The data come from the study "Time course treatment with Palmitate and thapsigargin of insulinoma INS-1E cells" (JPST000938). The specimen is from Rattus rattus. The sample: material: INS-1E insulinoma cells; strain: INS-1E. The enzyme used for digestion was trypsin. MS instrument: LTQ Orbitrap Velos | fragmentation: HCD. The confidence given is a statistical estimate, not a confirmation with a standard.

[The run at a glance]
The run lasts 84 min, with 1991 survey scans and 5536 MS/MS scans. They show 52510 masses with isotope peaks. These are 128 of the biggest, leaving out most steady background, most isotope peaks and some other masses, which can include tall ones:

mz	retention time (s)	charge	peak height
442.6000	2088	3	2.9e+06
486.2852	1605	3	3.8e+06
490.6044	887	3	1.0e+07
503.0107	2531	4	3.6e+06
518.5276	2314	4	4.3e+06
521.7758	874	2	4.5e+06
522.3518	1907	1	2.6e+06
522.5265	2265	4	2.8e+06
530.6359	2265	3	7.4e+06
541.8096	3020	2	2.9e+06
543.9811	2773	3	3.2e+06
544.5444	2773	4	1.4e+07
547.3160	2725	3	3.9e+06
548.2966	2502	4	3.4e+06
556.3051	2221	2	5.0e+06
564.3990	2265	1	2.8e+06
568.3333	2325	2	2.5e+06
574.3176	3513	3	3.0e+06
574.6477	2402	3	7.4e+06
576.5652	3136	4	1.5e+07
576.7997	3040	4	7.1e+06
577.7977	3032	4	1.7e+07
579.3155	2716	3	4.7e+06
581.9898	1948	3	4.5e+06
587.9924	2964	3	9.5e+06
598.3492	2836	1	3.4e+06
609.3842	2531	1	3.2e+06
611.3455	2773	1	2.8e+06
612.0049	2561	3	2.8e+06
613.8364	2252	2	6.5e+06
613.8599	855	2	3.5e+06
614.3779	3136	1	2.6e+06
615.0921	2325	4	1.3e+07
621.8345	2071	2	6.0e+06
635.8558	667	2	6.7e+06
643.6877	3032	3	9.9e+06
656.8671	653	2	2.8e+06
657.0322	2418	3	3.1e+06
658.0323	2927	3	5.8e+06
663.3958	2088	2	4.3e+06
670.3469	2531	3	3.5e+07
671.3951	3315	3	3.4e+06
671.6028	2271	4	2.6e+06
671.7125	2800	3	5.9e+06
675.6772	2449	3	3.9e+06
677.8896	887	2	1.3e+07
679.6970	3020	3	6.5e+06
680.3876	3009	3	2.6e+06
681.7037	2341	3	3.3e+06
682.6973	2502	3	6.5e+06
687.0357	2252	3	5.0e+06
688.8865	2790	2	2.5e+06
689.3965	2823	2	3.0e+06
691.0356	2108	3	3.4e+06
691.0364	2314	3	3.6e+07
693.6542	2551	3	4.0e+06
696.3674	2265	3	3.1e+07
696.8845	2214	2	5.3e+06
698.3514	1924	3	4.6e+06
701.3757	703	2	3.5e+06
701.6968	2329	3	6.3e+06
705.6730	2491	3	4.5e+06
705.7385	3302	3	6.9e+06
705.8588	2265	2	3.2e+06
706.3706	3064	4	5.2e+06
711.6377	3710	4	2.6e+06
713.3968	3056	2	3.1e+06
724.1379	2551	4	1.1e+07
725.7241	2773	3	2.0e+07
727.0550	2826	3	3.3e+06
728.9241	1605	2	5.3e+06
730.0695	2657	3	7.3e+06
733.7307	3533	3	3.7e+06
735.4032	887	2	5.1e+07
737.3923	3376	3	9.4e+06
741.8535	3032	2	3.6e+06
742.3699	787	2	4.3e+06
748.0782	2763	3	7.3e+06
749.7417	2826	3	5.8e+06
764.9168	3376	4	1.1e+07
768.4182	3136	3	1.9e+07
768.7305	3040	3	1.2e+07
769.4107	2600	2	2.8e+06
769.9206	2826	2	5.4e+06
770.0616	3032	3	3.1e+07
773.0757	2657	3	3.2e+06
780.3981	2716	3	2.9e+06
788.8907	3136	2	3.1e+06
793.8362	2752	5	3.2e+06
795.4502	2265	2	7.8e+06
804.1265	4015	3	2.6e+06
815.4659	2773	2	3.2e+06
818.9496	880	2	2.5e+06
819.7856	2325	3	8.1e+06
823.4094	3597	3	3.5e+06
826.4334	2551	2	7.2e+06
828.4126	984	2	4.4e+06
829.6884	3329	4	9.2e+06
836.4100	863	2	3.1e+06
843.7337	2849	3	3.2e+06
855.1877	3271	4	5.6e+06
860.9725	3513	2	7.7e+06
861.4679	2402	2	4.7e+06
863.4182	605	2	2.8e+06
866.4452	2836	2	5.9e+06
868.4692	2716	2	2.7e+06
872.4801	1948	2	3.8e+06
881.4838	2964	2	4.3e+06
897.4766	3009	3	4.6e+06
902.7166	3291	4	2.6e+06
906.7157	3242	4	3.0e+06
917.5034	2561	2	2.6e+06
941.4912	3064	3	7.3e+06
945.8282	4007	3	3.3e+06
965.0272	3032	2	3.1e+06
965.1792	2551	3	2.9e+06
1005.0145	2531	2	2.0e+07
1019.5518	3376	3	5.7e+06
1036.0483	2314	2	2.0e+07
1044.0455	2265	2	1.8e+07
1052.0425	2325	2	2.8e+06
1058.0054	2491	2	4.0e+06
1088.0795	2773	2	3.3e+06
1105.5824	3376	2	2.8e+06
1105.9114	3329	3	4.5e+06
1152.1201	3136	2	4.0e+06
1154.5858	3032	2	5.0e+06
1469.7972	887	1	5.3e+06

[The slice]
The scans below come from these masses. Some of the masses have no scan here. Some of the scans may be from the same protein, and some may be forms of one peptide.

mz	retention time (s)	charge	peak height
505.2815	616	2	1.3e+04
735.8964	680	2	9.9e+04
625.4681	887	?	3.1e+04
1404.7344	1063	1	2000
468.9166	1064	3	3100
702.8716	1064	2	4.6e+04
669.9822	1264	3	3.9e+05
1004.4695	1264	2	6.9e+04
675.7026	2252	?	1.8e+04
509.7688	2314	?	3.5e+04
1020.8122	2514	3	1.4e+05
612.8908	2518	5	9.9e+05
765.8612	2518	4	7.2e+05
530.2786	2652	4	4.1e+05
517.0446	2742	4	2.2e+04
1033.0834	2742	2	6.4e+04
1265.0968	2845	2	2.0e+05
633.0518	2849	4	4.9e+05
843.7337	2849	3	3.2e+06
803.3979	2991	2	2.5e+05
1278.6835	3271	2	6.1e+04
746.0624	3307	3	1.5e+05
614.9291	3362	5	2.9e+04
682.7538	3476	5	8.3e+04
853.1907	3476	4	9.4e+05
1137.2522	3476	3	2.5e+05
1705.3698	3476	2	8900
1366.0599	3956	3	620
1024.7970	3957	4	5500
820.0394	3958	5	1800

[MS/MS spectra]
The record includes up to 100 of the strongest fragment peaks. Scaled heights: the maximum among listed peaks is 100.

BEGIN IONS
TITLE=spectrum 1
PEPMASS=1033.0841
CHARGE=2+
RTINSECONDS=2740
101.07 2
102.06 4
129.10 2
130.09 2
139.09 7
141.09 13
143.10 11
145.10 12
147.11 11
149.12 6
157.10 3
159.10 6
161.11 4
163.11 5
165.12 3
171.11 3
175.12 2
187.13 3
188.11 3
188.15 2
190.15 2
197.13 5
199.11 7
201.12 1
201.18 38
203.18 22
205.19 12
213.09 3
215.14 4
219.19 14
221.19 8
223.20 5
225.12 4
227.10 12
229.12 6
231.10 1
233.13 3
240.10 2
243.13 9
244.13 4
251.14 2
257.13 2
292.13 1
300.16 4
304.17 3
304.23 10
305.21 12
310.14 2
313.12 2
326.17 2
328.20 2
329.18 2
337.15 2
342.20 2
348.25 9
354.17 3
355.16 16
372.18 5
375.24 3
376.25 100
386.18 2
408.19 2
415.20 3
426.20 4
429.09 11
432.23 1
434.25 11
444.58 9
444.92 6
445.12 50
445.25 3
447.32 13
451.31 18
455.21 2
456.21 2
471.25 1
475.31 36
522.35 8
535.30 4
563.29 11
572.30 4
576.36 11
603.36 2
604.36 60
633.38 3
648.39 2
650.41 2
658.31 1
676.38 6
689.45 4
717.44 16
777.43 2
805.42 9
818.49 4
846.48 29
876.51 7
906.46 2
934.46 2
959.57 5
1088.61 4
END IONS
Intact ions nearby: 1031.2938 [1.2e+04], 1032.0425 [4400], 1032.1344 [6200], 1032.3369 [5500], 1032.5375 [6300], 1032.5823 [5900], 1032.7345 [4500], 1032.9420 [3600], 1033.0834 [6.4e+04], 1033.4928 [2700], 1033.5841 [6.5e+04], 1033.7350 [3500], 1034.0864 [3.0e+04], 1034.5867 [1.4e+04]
Call: (+304.21)-AVEIEIETPEQAK(+304.21)
Confidence: 99%
Fragment matches: 101.07 (immonium Q) | 102.06 (immonium E) | 305.21 (intact tag) | 337.15 (int PEQ-H2O) | 342.20 (int VEI) | 348.25 (a(1)) | 354.17 (int EIE-H2O) | 355.16 (int PEQ) | 372.18 (int EIE) | 376.25 (b(1)) | 426.20 (int PEQA) | 447.32 (a(2)) | 451.31 (y(1)) | 456.21 (int TPEQ) | 471.25 (int VEIE) | 475.31 (b(2)) | 522.35 (y(2)) | 576.36 (a(3)) | 604.36 (b(3)) | 633.38 (y(3)-NH3) | 650.41 (y(3)) | 689.45 (a(4)) | 717.44 (b(4)) | 818.49 (a(5)) | 846.48 (b(5)) | 876.51 (y(5)) | 959.57 (b(6)) | 1088.61 (b(7))

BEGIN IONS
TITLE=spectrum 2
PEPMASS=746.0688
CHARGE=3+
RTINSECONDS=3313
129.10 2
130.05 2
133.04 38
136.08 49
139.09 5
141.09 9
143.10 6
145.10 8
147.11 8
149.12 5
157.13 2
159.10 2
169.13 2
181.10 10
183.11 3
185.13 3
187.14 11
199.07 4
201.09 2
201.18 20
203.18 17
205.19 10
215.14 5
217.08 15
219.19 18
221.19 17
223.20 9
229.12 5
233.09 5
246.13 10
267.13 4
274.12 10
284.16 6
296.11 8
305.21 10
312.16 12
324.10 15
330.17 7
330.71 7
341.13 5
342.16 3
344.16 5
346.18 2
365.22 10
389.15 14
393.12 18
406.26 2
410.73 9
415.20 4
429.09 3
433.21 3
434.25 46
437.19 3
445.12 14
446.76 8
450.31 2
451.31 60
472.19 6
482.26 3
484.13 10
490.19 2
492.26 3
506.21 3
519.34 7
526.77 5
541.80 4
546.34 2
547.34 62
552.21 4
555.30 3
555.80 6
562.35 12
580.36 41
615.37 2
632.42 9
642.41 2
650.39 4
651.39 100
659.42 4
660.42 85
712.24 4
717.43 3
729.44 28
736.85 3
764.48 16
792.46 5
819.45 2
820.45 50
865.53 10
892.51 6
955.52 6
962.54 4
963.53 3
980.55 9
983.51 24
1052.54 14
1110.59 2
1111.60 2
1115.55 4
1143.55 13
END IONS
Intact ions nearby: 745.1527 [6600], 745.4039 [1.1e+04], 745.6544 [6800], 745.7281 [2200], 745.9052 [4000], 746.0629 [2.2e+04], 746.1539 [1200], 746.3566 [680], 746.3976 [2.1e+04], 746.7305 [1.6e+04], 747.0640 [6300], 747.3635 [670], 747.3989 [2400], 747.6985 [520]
Call: (+304.21)-ELIC(+57.02)YC(+57.02)LDTIAEK(+304.21)
Confidence: 90%
Fragment matches: 133.04 (immonium C(cam)) | 136.08 (immonium Y) | 157.13 (int IA-CO) | 185.13 (int IA) | 187.14 (int TI-CO) | 199.07 (int DT-H2O) | 201.09 (int AE) | 215.14 (int TI) | 217.08 (int DT) | 229.12 (int LD) | 246.13 (int IC(+57.02)-CO) | 274.12 (int IC(+57.02)) | 296.11 (int C(+57.02)Y-CO) | 305.21 (intact tag) | 312.16 (int LDT-H2O) | 324.10 (int C(+57.02)Y) | 330.17 (int LDT) | 389.15 (int C(+57.02)LD) | 406.26 (a(1)) | 434.25 (b(1)) | 437.19 (int IC(+57.02)Y) | 451.31 (y(1)) | 482.26 (y(6)-NH3²⁺) | 484.13 (int C(+57.02)YC(+57.02)) | 490.19 (int C(+57.02)LDT) | 519.34 (a(2)) | 547.34 (b(2)) | 552.21 (int YC(+57.02)LD) | 562.35 (y(2)-H2O) | 580.36 (y(2)) | 632.42 (a(3)) | 642.41 (b(3)-H2O) | 651.39 (y(3)) | 660.42 (b(3)) | 764.48 (y(4)) | 792.46 (a(4)) | 820.45 (b(4)) | 865.53 (y(5)) | 955.52 (a(5)) | 962.54 (y(6)-H2O) | 963.53 (y(6)-NH3) | 980.55 (y(6)) | 983.51 (b(5)) | 1115.55 (a(6)) | 1143.55 (b(6))

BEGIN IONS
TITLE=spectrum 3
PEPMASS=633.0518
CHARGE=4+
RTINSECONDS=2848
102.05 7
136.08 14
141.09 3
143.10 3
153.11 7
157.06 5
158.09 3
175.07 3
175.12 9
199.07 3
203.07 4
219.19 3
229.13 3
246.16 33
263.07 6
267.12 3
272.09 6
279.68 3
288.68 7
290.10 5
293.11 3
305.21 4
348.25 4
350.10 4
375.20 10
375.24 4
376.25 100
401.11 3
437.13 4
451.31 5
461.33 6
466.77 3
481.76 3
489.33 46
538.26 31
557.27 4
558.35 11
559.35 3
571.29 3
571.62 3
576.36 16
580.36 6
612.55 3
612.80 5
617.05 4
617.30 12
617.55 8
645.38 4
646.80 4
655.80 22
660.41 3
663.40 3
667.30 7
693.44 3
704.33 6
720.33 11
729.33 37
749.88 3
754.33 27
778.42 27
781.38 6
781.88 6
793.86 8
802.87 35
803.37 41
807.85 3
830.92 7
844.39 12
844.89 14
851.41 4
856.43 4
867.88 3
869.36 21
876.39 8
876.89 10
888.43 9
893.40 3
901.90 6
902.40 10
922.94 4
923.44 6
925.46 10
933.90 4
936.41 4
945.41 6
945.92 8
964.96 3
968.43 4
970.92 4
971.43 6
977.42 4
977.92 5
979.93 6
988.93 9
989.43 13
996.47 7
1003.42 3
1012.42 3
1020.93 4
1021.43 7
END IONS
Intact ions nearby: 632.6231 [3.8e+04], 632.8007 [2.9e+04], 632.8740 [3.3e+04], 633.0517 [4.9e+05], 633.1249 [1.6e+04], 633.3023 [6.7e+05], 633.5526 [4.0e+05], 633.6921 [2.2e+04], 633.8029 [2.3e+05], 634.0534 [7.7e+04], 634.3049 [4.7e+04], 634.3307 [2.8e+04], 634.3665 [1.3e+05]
Call: (+304.21)-AISSDM(+15.99)FFGREVDSEYEAR
Confidence: 99%
Fragment matches: 102.05 (immonium E) | 136.08 (immonium Y) | 157.06 (int SS-H2O) | 158.09 (y(1)-NH3) | 175.07 (int SS) | 175.12 (y(1)) | 203.07 (int SD) | 229.13 (y(2)-NH3) | 246.16 (y(2)) | 263.07 (int DM(+15.99)) | 272.09 (int SSD-H2O) | 290.10 (int SSD) | 293.11 (int EY) | 305.21 (intact tag) | 348.25 (a(1)) | 350.10 (int SDM(+15.99)) | 375.20 (y(3)) | 376.25 (b(1)) | 437.13 (int SSDM(+15.99)) | 461.33 (a(2)) | 489.33 (b(2)) | 538.26 (y(4)) | 558.35 (b(3)-H2O) | 559.35 (b(3)-H2O 13C) | 576.36 (b(3)) | 617.05 (precursor-CH4SO⁴⁺) | 645.38 (b(4)-H2O) | 646.80 (y(11)-H2O²⁺) | 655.80 (y(11)²⁺) | 663.40 (b(4)) | 667.30 (y(5)) | 720.33 (y(12)-H2O²⁺) | 729.33 (y(12)²⁺) | 754.33 (y(6)) | 778.42 (b(5)) | 781.38 (b(11)²⁺) | 781.88 (b(11)²⁺ 13C) | 793.86 (y(13)-H2O²⁺) | 802.87 (y(13)²⁺) | 803.37 (y(13)²⁺ 13C) | 830.92 (b(12)²⁺) | 844.39 (y(14)-CH4SO²⁺) | 844.89 (y(14)-CH4SO²⁺ 13C) | 867.88 (y(14)-NH3²⁺) | 869.36 (y(7)) | 876.39 (y(14)²⁺) | 876.89 (y(14)²⁺ 13C) | 888.43 (b(13)²⁺) | 901.90 (y(15)-CH4SO²⁺) | 902.40 (y(15)-CH4SO²⁺ 13C) | 922.94 (b(14)-H2O²⁺) | 923.44 (b(14)-NH3²⁺) | 925.46 (b(6)) | 933.90 (y(15)²⁺) | 945.41 (y(16)-CH4SO²⁺) | 945.92 (y(16)-CH4SO²⁺ 13C) | 968.43 (y(8)) | 977.42 (y(16)²⁺) | 977.92 (y(16)²⁺ 13C) | 988.93 (y(17)-CH4SO²⁺) | 989.43 (y(17)-CH4SO²⁺ 13C) | 996.47 (b(15)²⁺) | 1012.42 (y(17)-NH3²⁺) | 1020.93 (y(17)²⁺) | 1021.43 (y(17)²⁺ 13C)

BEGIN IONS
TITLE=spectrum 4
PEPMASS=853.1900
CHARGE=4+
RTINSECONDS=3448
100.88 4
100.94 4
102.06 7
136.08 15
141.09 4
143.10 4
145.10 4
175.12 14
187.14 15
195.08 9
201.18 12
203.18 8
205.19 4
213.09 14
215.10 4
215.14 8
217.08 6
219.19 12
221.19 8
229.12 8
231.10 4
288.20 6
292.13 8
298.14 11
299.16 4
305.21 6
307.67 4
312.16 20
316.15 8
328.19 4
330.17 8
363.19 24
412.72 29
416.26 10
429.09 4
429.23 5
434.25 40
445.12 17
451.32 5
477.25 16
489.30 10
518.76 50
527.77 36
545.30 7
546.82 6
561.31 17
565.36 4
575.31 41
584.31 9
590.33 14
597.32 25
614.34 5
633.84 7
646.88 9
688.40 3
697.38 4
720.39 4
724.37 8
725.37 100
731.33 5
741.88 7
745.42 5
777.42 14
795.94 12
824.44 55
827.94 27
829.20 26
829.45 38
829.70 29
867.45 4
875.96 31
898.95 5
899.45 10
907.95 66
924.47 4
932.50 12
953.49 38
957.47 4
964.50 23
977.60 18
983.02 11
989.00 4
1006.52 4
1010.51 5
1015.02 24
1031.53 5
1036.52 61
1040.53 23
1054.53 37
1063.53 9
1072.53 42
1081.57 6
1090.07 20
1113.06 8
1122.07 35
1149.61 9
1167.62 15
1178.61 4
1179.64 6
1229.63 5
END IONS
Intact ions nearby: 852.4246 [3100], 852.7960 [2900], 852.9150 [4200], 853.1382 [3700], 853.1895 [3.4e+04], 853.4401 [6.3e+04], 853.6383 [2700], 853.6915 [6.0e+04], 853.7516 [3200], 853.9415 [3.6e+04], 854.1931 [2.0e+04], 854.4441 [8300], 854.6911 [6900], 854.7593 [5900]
Call: (+304.21)-EYQVETIVDTLC(+57.02)TNM(+15.99)LSDK(+304.21)EQLR
Confidence: 99%
Fragment matches: 102.06 (immonium E) | 136.08 (immonium Y) | 175.12 (y(1)) | 187.14 (int TI-CO) | 213.09 (int ET-H2O) | 215.10 (int VD) | 215.14 (int TI) | 217.08 (int DT) | 229.12 (int VE) | 231.10 (int ET) | 288.20 (y(2)) | 292.13 (int YQ) | 298.14 (int VDT-H2O) | 305.21 (intact tag) | 312.16 (int VET-H2O) | 316.15 (int VDT) | 328.19 (int IVD) | 330.17 (int VET) | 416.26 (y(3)) | 429.23 (int TIVD) | 434.25 (b(1)) | 489.30 (y(5)²⁺) | 545.30 (y(4)) | 546.82 (y(6)²⁺) | 590.33 (y(7)²⁺) | 597.32 (b(2)) | 646.88 (y(8)²⁺) | 688.40 (y(9)-CH4SO²⁺) | 697.38 (a(3)) | 720.39 (y(9)²⁺) | 725.37 (b(3)) | 745.42 (y(10)-CH4SO²⁺) | 777.42 (y(10)²⁺) | 795.94 (y(11)-CH4SO²⁺) | 824.44 (b(4)) | 827.94 (y(11)²⁺) | 875.96 (y(12)-CH4SO²⁺) | 898.95 (y(12)-H2O²⁺) | 899.45 (y(12)-NH3²⁺) | 907.95 (y(12)²⁺) | 932.50 (y(13)-CH4SO²⁺) | 953.49 (b(5)) | 964.50 (y(13)²⁺) | 977.60 (y(5)) | 983.02 (y(14)-CH4SO²⁺) | 1015.02 (y(14)²⁺) | 1036.52 (b(6)-H2O) | 1040.53 (y(15)-CH4SO²⁺) | 1054.53 (b(6)) | 1063.53 (y(15)-H2O²⁺) | 1072.53 (y(15)²⁺) | 1090.07 (y(16)-CH4SO²⁺) | 1113.06 (y(16)-H2O²⁺) | 1122.07 (y(16)²⁺) | 1149.61 (b(7)-H2O) | 1167.62 (b(7)) | 1178.61 (y(17)²⁺)

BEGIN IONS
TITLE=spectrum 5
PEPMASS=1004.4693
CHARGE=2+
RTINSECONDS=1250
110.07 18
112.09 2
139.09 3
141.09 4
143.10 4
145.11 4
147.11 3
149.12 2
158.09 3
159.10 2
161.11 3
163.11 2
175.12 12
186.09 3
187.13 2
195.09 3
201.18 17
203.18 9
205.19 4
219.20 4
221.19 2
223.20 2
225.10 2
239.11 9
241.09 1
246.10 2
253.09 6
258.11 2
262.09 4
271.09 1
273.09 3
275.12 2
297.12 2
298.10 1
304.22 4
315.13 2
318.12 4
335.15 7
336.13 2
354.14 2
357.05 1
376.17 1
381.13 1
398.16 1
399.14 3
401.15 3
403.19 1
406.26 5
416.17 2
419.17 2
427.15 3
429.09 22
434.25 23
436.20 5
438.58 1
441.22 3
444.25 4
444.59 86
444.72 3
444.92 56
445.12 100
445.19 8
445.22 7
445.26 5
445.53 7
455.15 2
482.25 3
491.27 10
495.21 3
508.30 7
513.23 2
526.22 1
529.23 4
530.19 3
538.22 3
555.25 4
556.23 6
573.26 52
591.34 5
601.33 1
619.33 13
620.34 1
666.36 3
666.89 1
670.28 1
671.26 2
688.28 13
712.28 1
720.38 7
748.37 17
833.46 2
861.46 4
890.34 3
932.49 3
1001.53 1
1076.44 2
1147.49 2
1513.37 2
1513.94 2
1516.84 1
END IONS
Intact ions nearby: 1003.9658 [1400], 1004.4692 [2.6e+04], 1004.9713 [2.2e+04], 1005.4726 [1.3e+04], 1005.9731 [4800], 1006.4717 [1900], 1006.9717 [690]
Call: (+304.21)-EGQEIASVSDDHTC(+57.02)R
Confidence: 99%
Fragment matches: 110.07 (immonium H) | 112.09 (immonium R-NH3) | 158.09 (y(1)-NH3) | 175.12 (y(1)) | 297.12 (int GQE-H2O) | 315.13 (int GQE) | 318.12 (y(2)-NH3) | 335.15 (y(2)) | 336.13 (int DHT-H2O) | 354.14 (int DHT) | 381.13 (int HTC(+57.02)-H2O) | 399.14 (int HTC(+57.02)) | 406.26 (a(1)) | 419.17 (y(3)-NH3) | 434.25 (b(1)) | 436.20 (y(3)) | 455.15 (int SDDH) | 491.27 (b(2)) | 495.21 (y(8)²⁺) | 555.25 (y(4)-H2O) | 556.23 (y(4)-NH3) | 573.26 (y(4)) | 591.34 (a(3)) | 601.33 (b(3)-H2O) | 619.33 (b(3)) | 620.34 (b(3) 13C) | 670.28 (y(5)-H2O) | 671.26 (y(5)-NH3) | 688.28 (y(5)) | 720.38 (a(4)) | 748.37 (b(4)) | 833.46 (a(5)) | 861.46 (b(5)) | 890.34 (y(7)) | 932.49 (b(6)) | 1001.53 (b(7)-H2O) | 1076.44 (y(9)) | 1147.49 (y(10))

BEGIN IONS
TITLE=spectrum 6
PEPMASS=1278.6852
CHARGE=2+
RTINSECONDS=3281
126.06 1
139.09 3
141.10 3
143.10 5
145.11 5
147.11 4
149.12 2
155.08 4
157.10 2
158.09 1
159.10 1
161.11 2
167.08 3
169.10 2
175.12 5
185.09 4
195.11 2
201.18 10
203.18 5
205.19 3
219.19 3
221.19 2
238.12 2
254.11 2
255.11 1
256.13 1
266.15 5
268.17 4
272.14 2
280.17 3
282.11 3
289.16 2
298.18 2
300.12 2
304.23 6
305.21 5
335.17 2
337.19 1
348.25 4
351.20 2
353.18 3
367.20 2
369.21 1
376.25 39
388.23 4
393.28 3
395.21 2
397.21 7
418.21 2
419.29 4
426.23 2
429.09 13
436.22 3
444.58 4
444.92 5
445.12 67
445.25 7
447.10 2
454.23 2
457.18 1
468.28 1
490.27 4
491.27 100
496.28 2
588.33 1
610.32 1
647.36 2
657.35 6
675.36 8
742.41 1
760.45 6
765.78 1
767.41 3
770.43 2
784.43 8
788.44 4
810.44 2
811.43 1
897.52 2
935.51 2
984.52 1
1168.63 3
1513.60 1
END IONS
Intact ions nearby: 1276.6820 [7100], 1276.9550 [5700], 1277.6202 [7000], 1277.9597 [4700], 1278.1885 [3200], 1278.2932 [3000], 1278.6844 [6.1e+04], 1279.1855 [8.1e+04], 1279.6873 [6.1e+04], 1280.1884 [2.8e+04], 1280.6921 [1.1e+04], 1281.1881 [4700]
Call: (+304.21)-ADPSLFPPASTPSSLPGLEVNR
Confidence: 99%
Fragment matches: 141.10 (int PA-CO) | 155.08 (int PG) | 157.10 (int PS-CO) | 158.09 (y(1)-NH3) | 167.08 (int PS-H2O) | 169.10 (int PA) | 175.12 (y(1)) | 185.09 (int PS) | 195.11 (int PP) | 238.12 (int PAS-H2O) | 256.13 (int PAS) | 266.15 (int PPA) | 268.17 (int LPG) | 280.17 (int PSL-H2O) | 282.11 (int DPS-H2O) | 289.16 (y(2)) | 298.18 (int PSL) | 300.12 (int DPS) | 305.21 (intact tag) | 348.25 (a(1)) | 353.18 (int PPAS) | 376.25 (b(1)) | 388.23 (y(3)) | 397.21 (int PGLE) | 445.25 (int PSLF) | 454.23 (int PPAST) | 491.27 (b(2)) | 496.28 (int PGLEV) | 588.33 (b(3)) | 610.32 (int PGLEVN) | 647.36 (a(4)) | 657.35 (b(4)-H2O) | 675.36 (b(4)) | 760.45 (a(5)) | 767.41 (y(7)-NH3) | 770.43 (b(5)-H2O) | 784.43 (y(7)) | 788.44 (b(5)) | 811.43 (y(16)²⁺) | 897.52 (y(8)) | 935.51 (b(6)) | 1168.63 (y(11))

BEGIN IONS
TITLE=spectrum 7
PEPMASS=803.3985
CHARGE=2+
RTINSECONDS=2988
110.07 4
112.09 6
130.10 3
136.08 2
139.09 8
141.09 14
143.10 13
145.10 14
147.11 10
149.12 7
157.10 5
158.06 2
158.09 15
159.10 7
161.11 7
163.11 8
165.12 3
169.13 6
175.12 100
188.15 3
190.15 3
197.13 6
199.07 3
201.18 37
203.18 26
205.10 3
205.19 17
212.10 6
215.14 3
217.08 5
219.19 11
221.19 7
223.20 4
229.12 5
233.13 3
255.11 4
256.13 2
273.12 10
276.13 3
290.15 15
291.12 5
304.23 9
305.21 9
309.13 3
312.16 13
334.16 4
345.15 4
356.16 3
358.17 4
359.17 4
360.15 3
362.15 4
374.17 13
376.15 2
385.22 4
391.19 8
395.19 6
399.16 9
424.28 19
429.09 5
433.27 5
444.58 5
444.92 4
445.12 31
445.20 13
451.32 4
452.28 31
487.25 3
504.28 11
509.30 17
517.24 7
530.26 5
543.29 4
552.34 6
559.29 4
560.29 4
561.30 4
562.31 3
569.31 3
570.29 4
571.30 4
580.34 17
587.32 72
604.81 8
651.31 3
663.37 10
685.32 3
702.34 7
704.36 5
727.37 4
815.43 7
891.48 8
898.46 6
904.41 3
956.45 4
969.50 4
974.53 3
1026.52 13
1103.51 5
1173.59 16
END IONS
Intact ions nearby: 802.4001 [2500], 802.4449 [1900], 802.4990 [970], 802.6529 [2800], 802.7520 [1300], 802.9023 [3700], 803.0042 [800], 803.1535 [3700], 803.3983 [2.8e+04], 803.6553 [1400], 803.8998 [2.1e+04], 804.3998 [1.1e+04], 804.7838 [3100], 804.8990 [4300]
Call: (+304.21)-FGAM(+15.99)LDM(+15.99)LTDR
Confidence: 99%
Fragment matches: 112.09 (immonium R-NH3) | 158.09 (y(1)-NH3) | 175.12 (y(1)) | 273.12 (y(2)-NH3) | 290.15 (y(2)) | 305.21 (intact tag) | 374.17 (y(3)-NH3) | 376.15 (int M(+15.99)LD) | 391.19 (y(3)) | 424.28 (a(1)) | 452.28 (b(1)) | 487.25 (y(4)-NH3) | 504.28 (y(4)) | 509.30 (b(2)) | 552.34 (a(3)) | 580.34 (b(3)) | 587.32 (y(5)-CH4SO) | 651.31 (y(5)) | 663.37 (b(4)-CH4SO) | 702.34 (y(6)-CH4SO) | 727.37 (b(4)) | 815.43 (y(7)-CH4SO) | 891.48 (b(6)-CH4SO)

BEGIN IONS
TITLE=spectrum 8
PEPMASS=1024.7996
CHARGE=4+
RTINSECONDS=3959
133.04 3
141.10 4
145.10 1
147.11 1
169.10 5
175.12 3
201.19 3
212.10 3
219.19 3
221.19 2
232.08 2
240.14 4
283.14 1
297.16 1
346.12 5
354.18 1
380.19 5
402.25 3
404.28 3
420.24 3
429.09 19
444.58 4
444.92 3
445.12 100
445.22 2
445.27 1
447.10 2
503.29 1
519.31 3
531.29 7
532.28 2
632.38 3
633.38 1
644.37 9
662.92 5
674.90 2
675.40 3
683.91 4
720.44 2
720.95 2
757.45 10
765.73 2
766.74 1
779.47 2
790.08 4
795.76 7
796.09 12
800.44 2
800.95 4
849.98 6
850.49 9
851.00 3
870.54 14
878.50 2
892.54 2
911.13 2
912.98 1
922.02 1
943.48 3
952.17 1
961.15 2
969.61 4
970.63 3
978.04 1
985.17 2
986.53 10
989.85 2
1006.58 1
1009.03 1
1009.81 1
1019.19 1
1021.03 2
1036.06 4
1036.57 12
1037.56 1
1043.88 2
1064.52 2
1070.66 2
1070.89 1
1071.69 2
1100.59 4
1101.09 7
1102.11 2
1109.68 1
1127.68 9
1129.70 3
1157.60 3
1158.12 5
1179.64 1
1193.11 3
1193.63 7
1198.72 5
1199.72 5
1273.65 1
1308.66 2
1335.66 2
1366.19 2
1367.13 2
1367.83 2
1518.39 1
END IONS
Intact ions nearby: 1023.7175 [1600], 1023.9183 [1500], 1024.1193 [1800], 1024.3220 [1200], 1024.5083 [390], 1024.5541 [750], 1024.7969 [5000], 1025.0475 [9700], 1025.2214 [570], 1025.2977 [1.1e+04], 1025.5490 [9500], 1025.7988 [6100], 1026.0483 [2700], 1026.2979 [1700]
Call: (+304.21)-DVLFLK(+304.21)DC(+57.02)VGSEVENAC(+57.02)ANPAAGTVILLENLR
Confidence: 99%
Fragment matches: 133.04 (immonium C(cam)) | 175.12 (y(1)) | 240.14 (int PAA) | 283.14 (int ANP) | 297.16 (int PAAG) | 346.12 (int NAC(+57.02)) | 354.18 (int ANPA) | 402.25 (y(3)) | 420.24 (b(1)) | 519.31 (b(2)) | 531.29 (y(4)) | 532.28 (y(4) 13C) | 632.38 (b(3)) | 633.38 (b(3) 13C) | 644.37 (y(5)) | 662.92 (b(6)²⁺) | 674.90 (y(13)-H2O²⁺) | 675.40 (y(13)-NH3²⁺) | 683.91 (y(13)²⁺) | 720.44 (b(7)²⁺) | 757.45 (y(6)) | 779.47 (b(4)) | 800.44 (b(8)²⁺) | 849.98 (b(9)²⁺) | 850.49 (b(9)²⁺ 13C) | 851.00 (b(9)²⁺ 13C2) | 870.54 (y(7)) | 878.50 (b(10)²⁺) | 892.54 (b(5)) | 922.02 (b(11)²⁺) | 969.61 (y(8)) | 970.63 (y(8) 13C) | 978.04 (b(12)-NH3²⁺) | 986.53 (b(12)²⁺) | 1036.06 (b(13)²⁺) | 1070.66 (y(9)) | 1100.59 (b(14)²⁺) | 1101.09 (b(14)²⁺ 13C) | 1109.68 (y(10)-H2O) | 1127.68 (y(10)) | 1157.60 (b(15)²⁺) | 1158.12 (b(15)²⁺ 13C) | 1193.11 (b(16)²⁺) | 1193.63 (b(16)²⁺ 13C) | 1198.72 (y(11)) | 1199.72 (y(11) 13C) | 1308.66 (b(18)²⁺)

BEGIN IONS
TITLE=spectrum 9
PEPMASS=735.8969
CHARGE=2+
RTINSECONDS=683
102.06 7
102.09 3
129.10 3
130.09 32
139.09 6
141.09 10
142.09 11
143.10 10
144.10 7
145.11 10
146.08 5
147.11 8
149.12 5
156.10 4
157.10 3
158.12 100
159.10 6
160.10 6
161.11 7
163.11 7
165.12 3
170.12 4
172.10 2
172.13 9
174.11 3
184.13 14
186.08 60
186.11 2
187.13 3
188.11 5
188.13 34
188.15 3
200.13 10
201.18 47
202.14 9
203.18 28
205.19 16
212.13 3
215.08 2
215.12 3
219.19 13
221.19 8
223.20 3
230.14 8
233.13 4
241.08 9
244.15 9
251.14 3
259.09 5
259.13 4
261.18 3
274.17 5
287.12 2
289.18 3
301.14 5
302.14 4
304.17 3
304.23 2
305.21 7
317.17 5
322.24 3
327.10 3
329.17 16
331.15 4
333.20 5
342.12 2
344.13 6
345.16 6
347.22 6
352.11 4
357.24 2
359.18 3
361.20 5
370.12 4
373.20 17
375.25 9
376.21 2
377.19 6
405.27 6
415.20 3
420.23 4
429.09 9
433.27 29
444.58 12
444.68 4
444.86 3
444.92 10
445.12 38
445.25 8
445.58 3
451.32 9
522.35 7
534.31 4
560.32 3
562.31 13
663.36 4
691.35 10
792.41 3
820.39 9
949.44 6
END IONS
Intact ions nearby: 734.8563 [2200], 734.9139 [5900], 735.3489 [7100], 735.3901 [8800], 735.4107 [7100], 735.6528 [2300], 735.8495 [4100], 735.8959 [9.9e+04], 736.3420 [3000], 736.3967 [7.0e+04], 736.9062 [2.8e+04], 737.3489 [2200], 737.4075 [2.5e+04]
Call: (+304.21)-QEEEEAK(+304.21)
Confidence: 90%
Fragment matches: 102.06 (immonium E) | 305.21 (intact tag) | 405.27 (a(1)) | 433.27 (b(1)) | 451.32 (y(1)) | 522.35 (y(2)) | 534.31 (a(2)) | 562.31 (b(2)) | 663.36 (a(3)) | 691.35 (b(3)) | 792.41 (a(4)) | 820.39 (b(4)) | 949.44 (b(5))

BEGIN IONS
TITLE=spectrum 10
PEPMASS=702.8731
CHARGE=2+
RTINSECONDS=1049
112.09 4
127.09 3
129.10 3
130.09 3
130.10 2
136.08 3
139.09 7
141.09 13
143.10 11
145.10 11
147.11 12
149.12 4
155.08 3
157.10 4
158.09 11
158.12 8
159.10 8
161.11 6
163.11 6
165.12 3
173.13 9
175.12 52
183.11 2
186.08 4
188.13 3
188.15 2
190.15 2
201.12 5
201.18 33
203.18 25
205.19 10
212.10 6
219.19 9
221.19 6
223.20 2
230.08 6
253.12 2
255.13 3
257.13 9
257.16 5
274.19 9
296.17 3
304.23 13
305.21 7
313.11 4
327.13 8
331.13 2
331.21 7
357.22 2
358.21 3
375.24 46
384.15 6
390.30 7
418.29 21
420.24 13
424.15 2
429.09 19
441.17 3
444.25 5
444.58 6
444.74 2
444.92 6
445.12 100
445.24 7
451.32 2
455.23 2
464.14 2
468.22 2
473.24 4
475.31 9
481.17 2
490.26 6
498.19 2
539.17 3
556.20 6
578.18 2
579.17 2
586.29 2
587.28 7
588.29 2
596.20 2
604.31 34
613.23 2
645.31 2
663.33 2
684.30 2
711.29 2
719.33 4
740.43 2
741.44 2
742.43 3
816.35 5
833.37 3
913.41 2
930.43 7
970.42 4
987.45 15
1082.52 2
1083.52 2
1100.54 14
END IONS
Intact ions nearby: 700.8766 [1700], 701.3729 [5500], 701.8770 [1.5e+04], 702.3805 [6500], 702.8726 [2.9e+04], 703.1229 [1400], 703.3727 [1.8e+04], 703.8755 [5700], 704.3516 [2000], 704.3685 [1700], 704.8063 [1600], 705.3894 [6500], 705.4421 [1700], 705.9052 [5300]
Call: (+304.21)-LGPNDNDTVR
Confidence: 99%
Fragment matches: 112.09 (immonium R-NH3) | 158.09 (y(1)-NH3) | 175.12 (y(1)) | 257.16 (y(2)-NH3) | 274.19 (y(2)) | 305.21 (intact tag) | 313.11 (int NDT-H2O) | 327.13 (int PND) | 331.13 (int NDT) | 357.22 (y(3)-H2O) | 358.21 (y(3)-NH3) | 375.24 (y(3)) | 384.15 (int GPND) | 390.30 (a(1)) | 418.29 (b(1)) | 441.17 (int PNDN) | 473.24 (y(4)-NH3) | 475.31 (b(2)) | 490.26 (y(4)) | 556.20 (int PNDND) | 586.29 (y(5)-H2O) | 587.28 (y(5)-NH3) | 588.29 (y(5)-NH3 13C) | 604.31 (y(5)) | 719.33 (y(6)) | 816.35 (y(7)-NH3) | 833.37 (y(7)) | 913.41 (y(8)-NH3) | 930.43 (y(8)) | 970.42 (y(9)-NH3) | 987.45 (y(9))

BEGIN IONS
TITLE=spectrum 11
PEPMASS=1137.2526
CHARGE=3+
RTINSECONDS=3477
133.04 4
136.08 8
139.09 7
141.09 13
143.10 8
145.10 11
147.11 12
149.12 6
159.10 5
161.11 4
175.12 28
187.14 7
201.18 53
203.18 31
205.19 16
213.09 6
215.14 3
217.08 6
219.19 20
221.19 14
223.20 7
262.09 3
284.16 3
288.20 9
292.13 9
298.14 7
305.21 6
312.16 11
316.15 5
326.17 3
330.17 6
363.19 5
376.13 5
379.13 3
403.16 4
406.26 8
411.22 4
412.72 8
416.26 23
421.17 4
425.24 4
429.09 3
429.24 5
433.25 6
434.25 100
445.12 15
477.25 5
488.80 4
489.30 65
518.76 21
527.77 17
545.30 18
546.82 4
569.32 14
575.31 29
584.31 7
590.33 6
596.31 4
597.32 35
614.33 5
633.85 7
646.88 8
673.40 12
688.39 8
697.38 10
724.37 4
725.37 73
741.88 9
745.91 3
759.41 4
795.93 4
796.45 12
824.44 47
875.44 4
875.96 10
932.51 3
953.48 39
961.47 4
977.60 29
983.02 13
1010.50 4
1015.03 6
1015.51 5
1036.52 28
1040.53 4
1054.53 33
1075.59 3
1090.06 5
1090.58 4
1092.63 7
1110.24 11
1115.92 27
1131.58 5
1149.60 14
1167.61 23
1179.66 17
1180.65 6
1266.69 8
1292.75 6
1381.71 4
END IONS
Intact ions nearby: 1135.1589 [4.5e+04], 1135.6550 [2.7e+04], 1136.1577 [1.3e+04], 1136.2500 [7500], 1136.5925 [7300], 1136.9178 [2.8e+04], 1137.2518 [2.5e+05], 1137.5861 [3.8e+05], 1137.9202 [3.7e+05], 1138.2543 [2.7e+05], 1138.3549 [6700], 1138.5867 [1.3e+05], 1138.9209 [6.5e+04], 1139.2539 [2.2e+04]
The same neutral mass as scan 4, in a different charge state and at about the same time. Shared peaks include that scan's y(2), y(3), y(4), y(5), y(5)²⁺, y(6)²⁺, y(8)²⁺ and y(14)²⁺.
Call: (+304.21)-EYQVETIVDTLC(+57.02)TNM(+15.99)LSDK(+304.21)EQLR
Confidence: 99%
Fragment matches: 133.04 (immonium C(cam)) | 136.08 (immonium Y) | 175.12 (y(1)) | 187.14 (int TI-CO) | 215.14 (int TI) | 217.08 (int DT) | 262.09 (int C(+57.02)T) | 288.20 (y(2)) | 292.13 (int YQ) | 298.14 (int VDT-H2O) | 305.21 (intact tag) | 312.16 (int VET-H2O) | 316.15 (int VDT) | 330.17 (int VET) | 376.13 (int C(+57.02)TN) | 406.26 (a(1)) | 416.26 (y(3)) | 429.24 (int TIVD) | 434.25 (b(1)) | 489.30 (y(5)²⁺) | 545.30 (y(4)) | 546.82 (y(6)²⁺) | 569.32 (a(2)) | 597.32 (b(2)) | 646.88 (y(8)²⁺) | 697.38 (a(3)) | 725.37 (b(3)) | 796.45 (a(4)) | 824.44 (b(4)) | 953.48 (b(5)) | 977.60 (y(5)) | 983.02 (y(14)-CH4SO²⁺) | 1015.03 (y(14)²⁺) | 1036.52 (b(6)-H2O) | 1054.53 (b(6)) | 1092.63 (y(6)) | 1115.92 (precursor-CH4SO³⁺) | 1131.58 (precursor-NH3³⁺) | 1149.60 (b(7)-H2O) | 1167.61 (b(7)) | 1179.66 (y(7)) | 1180.65 (y(7) 13C) | 1266.69 (b(8)) | 1292.75 (y(8)) | 1381.71 (b(9))

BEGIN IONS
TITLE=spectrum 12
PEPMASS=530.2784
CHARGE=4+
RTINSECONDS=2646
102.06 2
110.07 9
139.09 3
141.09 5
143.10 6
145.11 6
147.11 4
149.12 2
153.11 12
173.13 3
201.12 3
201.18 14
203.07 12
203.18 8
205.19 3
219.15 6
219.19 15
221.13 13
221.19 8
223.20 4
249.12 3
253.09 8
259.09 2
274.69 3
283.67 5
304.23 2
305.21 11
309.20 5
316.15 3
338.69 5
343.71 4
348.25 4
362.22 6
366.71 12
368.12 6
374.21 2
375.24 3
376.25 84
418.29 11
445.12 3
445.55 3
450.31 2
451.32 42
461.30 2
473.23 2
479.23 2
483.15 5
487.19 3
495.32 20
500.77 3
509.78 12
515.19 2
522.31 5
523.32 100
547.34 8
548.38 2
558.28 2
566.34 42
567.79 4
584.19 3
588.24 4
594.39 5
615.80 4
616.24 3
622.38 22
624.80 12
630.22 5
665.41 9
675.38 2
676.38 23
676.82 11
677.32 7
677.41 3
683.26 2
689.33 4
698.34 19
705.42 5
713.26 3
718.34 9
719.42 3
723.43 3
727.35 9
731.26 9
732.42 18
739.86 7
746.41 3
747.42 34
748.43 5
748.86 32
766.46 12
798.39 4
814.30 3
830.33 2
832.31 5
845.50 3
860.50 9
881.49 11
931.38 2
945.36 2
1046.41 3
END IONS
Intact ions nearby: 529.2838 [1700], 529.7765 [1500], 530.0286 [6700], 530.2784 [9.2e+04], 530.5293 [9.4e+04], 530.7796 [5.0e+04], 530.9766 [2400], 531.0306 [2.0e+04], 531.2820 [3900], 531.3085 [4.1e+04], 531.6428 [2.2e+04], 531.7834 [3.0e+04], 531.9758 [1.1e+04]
Call: unknown

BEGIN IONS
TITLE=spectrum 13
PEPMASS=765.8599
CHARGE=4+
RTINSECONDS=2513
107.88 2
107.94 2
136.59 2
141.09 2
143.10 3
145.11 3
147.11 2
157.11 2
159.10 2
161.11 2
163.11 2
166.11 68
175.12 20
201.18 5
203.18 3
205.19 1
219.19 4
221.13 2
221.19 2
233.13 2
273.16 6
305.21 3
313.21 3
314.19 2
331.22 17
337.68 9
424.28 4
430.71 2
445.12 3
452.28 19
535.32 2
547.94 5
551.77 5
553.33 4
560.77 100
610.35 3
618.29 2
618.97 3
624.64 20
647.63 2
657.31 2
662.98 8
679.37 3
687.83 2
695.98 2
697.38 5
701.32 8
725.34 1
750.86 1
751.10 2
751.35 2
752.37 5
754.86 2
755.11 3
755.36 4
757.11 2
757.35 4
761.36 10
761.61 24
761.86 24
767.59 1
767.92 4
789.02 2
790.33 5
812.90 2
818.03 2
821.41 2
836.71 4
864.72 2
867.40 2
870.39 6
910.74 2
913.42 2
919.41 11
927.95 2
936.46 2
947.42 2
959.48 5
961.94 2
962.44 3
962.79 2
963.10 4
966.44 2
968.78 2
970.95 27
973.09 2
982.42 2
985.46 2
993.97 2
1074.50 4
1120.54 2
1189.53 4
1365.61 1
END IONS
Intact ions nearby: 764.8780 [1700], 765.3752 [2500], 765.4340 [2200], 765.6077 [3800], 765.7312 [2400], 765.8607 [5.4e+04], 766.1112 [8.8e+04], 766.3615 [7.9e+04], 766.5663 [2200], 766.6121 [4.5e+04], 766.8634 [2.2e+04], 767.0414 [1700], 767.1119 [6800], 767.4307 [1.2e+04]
Call: (+304.21)-FTGSFDDDTELHRDPYGEEVDRR
Confidence: 99%
Fragment matches: 157.11 (y(1)-H2O) | 166.11 (y(2)²⁺) | 175.12 (y(1)) | 273.16 (y(4)²⁺) | 305.21 (intact tag) | 313.21 (y(2)-H2O) | 314.19 (y(2)-NH3) | 331.22 (y(2)) | 337.68 (y(5)²⁺) | 424.28 (a(1)) | 430.71 (y(7)²⁺) | 452.28 (b(1)) | 535.32 (b(2)-H2O) | 547.94 (y(13)³⁺) | 551.77 (y(9)-H2O²⁺) | 553.33 (b(2)) | 560.77 (y(9)²⁺) | 610.35 (b(3)) | 618.29 (y(10)²⁺) | 624.64 (y(15)³⁺) | 647.63 (b(14)³⁺) | 662.98 (y(16)³⁺) | 679.37 (b(4)-H2O) | 687.83 (y(11)-NH3²⁺) | 697.38 (b(4)) | 701.32 (y(17)³⁺) | 761.36 (precursor-H2O⁴⁺) | 761.61 (precursor-NH3⁴⁺) | 761.86 (precursor-NH3⁴⁺ 13C) | 812.90 (y(13)-NH3²⁺) | 821.41 (y(13)²⁺) | 836.71 (y(21)³⁺) | 870.39 (y(22)³⁺) | 910.74 (b(21)³⁺) | 927.95 (y(15)-NH3²⁺) | 936.46 (y(15)²⁺) | 959.48 (b(6)) | 961.94 (b(14)-H2O²⁺) | 962.44 (b(14)-NH3²⁺) | 970.95 (b(14)²⁺) | 985.46 (y(16)-NH3²⁺) | 993.97 (y(16)²⁺) | 1074.50 (b(7)) | 1120.54 (y(9)) | 1189.53 (b(8)) | 1365.61 (b(21)²⁺)

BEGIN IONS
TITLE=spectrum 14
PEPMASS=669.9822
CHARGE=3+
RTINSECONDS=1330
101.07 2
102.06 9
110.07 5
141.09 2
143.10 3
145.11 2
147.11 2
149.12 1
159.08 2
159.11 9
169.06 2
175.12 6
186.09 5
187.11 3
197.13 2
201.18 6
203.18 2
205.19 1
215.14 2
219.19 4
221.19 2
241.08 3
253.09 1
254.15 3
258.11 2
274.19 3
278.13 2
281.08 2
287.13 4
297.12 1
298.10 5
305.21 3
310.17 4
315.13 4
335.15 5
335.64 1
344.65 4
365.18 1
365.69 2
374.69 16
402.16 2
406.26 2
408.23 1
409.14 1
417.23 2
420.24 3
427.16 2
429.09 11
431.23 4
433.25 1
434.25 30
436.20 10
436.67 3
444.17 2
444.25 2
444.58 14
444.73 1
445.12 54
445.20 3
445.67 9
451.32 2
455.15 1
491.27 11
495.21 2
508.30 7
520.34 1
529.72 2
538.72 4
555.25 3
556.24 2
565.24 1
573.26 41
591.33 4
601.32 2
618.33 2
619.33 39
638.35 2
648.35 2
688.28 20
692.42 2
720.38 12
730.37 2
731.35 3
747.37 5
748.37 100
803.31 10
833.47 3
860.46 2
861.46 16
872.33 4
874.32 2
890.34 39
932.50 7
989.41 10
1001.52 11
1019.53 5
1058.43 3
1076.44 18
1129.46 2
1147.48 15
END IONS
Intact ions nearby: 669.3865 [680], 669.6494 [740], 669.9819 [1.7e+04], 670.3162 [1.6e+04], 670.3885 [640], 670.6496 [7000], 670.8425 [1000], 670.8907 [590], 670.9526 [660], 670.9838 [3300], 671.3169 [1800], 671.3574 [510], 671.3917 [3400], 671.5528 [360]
Same neutral mass as scan 5, at another charge. The peaks in common include that scan's y(2), y(3), y(4), y(5), y(7), y(8)²⁺, y(9) and y(10).
Call: (+304.21)-EGQEIASVSDDHTC(+57.02)R
Confidence: 99%
Fragment matches: 101.07 (immonium Q) | 102.06 (immonium E) | 110.07 (immonium H) | 159.08 (int AS) | 159.11 (int SV-CO) | 175.12 (y(1)) | 186.09 (int GQ) | 187.11 (int SV) | 253.09 (int DH) | 258.11 (int QE) | 278.13 (y(4)-H2O²⁺) | 287.13 (y(4)²⁺) | 297.12 (int GQE-H2O) | 305.21 (intact tag) | 315.13 (int GQE) | 335.15 (y(2)) | 335.64 (y(5)-H2O²⁺) | 344.65 (y(5)²⁺) | 402.16 (y(6)²⁺) | 406.26 (a(1)) | 434.25 (b(1)) | 436.20 (y(3)) | 436.67 (y(7)-H2O²⁺) | 445.67 (y(7)²⁺) | 455.15 (int SDDH) | 491.27 (b(2)) | 495.21 (y(8)²⁺) | 529.72 (y(9)-H2O²⁺) | 538.72 (y(9)²⁺) | 555.25 (y(4)-H2O) | 565.24 (y(10)-H2O²⁺) | 573.26 (y(4)) | 601.32 (b(3)-H2O) | 619.33 (b(3)) | 688.28 (y(5)) | 720.38 (a(4)) | 730.37 (b(4)-H2O) | 731.35 (b(4)-NH3) | 748.37 (b(4)) | 803.31 (y(6)) | 833.47 (a(5)) | 861.46 (b(5)) | 872.33 (y(7)-H2O) | 890.34 (y(7)) | 932.50 (b(6)) | 989.41 (y(8)) | 1001.52 (b(7)-H2O) | 1019.53 (b(7)) | 1058.43 (y(9)-H2O) | 1076.44 (y(9)) | 1129.46 (y(10)-H2O) | 1147.48 (y(10))

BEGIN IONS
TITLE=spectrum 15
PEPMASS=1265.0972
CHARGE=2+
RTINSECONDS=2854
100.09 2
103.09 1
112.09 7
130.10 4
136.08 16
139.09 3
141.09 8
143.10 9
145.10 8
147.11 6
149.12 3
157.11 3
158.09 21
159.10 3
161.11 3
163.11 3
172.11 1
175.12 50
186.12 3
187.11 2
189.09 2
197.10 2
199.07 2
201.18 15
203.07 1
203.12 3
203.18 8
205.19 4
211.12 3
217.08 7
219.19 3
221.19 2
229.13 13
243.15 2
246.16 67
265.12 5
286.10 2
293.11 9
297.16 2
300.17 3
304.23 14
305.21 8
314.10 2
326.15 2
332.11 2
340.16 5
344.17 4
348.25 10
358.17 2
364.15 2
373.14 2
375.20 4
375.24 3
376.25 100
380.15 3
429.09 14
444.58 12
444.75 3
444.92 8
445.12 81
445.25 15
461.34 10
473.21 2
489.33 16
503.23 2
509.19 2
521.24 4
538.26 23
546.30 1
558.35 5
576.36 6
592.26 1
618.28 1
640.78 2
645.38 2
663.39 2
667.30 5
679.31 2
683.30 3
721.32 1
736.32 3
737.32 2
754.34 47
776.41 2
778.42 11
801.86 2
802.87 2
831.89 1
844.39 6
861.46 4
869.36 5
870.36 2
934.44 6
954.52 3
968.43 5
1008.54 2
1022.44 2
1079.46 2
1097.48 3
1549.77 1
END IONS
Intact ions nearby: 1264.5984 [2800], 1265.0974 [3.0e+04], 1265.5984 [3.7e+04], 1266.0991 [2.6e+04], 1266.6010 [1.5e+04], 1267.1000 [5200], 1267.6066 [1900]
Same neutral mass as scan 3, in a different charge state and at about the same time. Recurring here: scan 3's y(2), y(3), y(4), y(5), y(6), y(7), y(8) and y(13)²⁺.
Call: (+304.21)-AISSDM(+15.99)FFGREVDSEYEAR
Confidence: 99%
Fragment matches: 112.09 (immonium R-NH3) | 136.08 (immonium Y) | 157.11 (y(1)-H2O) | 158.09 (y(1)-NH3) | 175.12 (y(1)) | 189.09 (int SE-CO) | 199.07 (int SE-H2O) | 203.07 (int SD) | 217.08 (int SE) | 229.13 (y(2)-NH3) | 246.16 (y(2)) | 265.12 (int EY-CO) | 293.11 (int EY) | 305.21 (intact tag) | 314.10 (int DSE-H2O) | 332.11 (int DSE) | 348.25 (a(1)) | 358.17 (y(3)-NH3) | 364.15 (int YEA) | 375.20 (y(3)) | 376.25 (b(1)) | 380.15 (int SEY) | 461.34 (a(2)) | 489.33 (b(2)) | 509.19 (int SEYE) | 521.24 (y(4)-NH3) | 538.26 (y(4)) | 558.35 (b(3)-H2O) | 576.36 (b(3)) | 618.28 (y(10)-H2O²⁺) | 645.38 (b(4)-H2O) | 663.39 (b(4)) | 667.30 (y(5)) | 736.32 (y(6)-H2O) | 737.32 (y(6)-NH3) | 754.34 (y(6)) | 778.42 (b(5)) | 802.87 (y(13)²⁺) | 861.46 (b(6)-CH4SO) | 869.36 (y(7)) | 870.36 (y(7) 13C) | 968.43 (y(8)) | 1008.54 (b(7)-CH4SO) | 1079.46 (y(9)-H2O) | 1097.48 (y(9))

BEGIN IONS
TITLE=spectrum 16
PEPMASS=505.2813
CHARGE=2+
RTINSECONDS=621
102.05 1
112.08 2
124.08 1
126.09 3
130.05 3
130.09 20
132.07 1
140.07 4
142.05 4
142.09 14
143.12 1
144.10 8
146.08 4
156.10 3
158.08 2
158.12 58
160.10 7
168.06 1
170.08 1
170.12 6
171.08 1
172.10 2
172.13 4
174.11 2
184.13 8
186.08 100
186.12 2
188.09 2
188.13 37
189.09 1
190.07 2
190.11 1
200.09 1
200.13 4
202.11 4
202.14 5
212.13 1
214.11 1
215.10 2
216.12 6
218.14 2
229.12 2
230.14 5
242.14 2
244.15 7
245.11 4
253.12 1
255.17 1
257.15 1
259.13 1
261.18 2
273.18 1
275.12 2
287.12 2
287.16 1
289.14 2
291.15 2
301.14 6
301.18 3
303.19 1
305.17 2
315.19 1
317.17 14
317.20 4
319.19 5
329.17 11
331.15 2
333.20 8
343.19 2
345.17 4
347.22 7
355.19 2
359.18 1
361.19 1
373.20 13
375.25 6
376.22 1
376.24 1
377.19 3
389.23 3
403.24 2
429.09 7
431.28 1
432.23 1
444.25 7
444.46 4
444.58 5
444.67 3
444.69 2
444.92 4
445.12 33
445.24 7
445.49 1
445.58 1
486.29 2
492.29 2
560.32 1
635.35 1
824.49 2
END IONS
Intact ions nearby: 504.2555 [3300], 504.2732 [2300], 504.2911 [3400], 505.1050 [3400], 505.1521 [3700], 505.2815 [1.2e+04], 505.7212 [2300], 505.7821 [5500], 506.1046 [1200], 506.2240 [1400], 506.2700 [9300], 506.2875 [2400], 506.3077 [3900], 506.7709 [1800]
Call: not identified

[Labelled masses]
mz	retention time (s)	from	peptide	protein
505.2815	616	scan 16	unassigned	-
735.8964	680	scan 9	(+304.21)-QEEEEAK(+304.21)	Huwe1
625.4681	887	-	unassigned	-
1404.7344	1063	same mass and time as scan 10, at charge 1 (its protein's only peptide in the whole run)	(+304.21)-LGPNDNDTVR	Smurf2 (rests on one peptide)
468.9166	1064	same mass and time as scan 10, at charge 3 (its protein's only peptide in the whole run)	(+304.21)-LGPNDNDTVR	Smurf2 (rests on one peptide)
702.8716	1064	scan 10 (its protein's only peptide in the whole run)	(+304.21)-LGPNDNDTVR	Smurf2 (rests on one peptide)
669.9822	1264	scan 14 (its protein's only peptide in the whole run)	(+304.21)-EGQEIASVSDDHTC(+57.02)R	Nup37 (rests on one peptide)
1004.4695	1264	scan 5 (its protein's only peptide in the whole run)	(+304.21)-EGQEIASVSDDHTC(+57.02)R	Nup37 (rests on one peptide)
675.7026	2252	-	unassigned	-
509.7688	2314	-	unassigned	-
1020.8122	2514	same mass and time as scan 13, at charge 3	(+304.21)-FTGSFDDDTELHRDPYGEEVDRR	Sec16a
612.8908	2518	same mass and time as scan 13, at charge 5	(+304.21)-FTGSFDDDTELHRDPYGEEVDRR	Sec16a
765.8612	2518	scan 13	(+304.21)-FTGSFDDDTELHRDPYGEEVDRR	Sec16a
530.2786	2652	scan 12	unassigned	-
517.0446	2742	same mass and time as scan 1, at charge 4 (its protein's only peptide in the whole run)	(+304.21)-AVEIEIETPEQAK(+304.21)	Xpc (rests on one peptide)
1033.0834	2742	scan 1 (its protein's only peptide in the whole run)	(+304.21)-AVEIEIETPEQAK(+304.21)	Xpc (rests on one peptide)
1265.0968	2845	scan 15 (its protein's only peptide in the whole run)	(+304.21)-AISSDM(+15.99)FFGREVDSEYEAR	Arfgap2 (rests on one peptide)
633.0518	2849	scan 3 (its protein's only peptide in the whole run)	(+304.21)-AISSDM(+15.99)FFGREVDSEYEAR	Arfgap2 (rests on one peptide)
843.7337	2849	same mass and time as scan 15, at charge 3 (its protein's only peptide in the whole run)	(+304.21)-AISSDM(+15.99)FFGREVDSEYEAR	Arfgap2 (rests on one peptide)
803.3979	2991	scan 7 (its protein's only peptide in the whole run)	(+304.21)-FGAM(+15.99)LDM(+15.99)LTDR	Cdipt (rests on one peptide)
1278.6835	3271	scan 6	(+304.21)-ADPSLFPPASTPSSLPGLEVNR	Sec16a
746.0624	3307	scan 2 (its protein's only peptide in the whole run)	(+304.21)-ELIC(+57.02)YC(+57.02)LDTIAEK(+304.21)	Xrcc4 (rests on one peptide)
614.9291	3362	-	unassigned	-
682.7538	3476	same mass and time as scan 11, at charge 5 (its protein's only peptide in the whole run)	(+304.21)-EYQVETIVDTLC(+57.02)TNM(+15.99)LSDK(+304.21)EQLR	Cand1 (rests on one peptide)
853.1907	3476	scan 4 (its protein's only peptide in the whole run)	(+304.21)-EYQVETIVDTLC(+57.02)TNM(+15.99)LSDK(+304.21)EQLR	Cand1 (rests on one peptide)
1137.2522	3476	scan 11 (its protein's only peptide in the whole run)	(+304.21)-EYQVETIVDTLC(+57.02)TNM(+15.99)LSDK(+304.21)EQLR	Cand1 (rests on one peptide)
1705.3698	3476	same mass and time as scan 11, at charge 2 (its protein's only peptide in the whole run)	(+304.21)-EYQVETIVDTLC(+57.02)TNM(+15.99)LSDK(+304.21)EQLR	Cand1 (rests on one peptide)
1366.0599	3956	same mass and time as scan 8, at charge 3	(+304.21)-DVLFLK(+304.21)DC(+57.02)VGSEVENAC(+57.02)ANPAAGTVILLENLR	Pgk1
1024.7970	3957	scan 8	(+304.21)-DVLFLK(+304.21)DC(+57.02)VGSEVENAC(+57.02)ANPAAGTVILLENLR	Pgk1
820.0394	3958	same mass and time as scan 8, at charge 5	(+304.21)-DVLFLK(+304.21)DC(+57.02)VGSEVENAC(+57.02)ANPAAGTVILLENLR	Pgk1

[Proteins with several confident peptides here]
- Scans 6 and 13: 2 peptides of Protein transport protein sec16 (Sec16a, A0A8I5ZTA3, Rattus norvegicus). These scans cover residues 119-140 and 1327-1349 of its 2366 residues.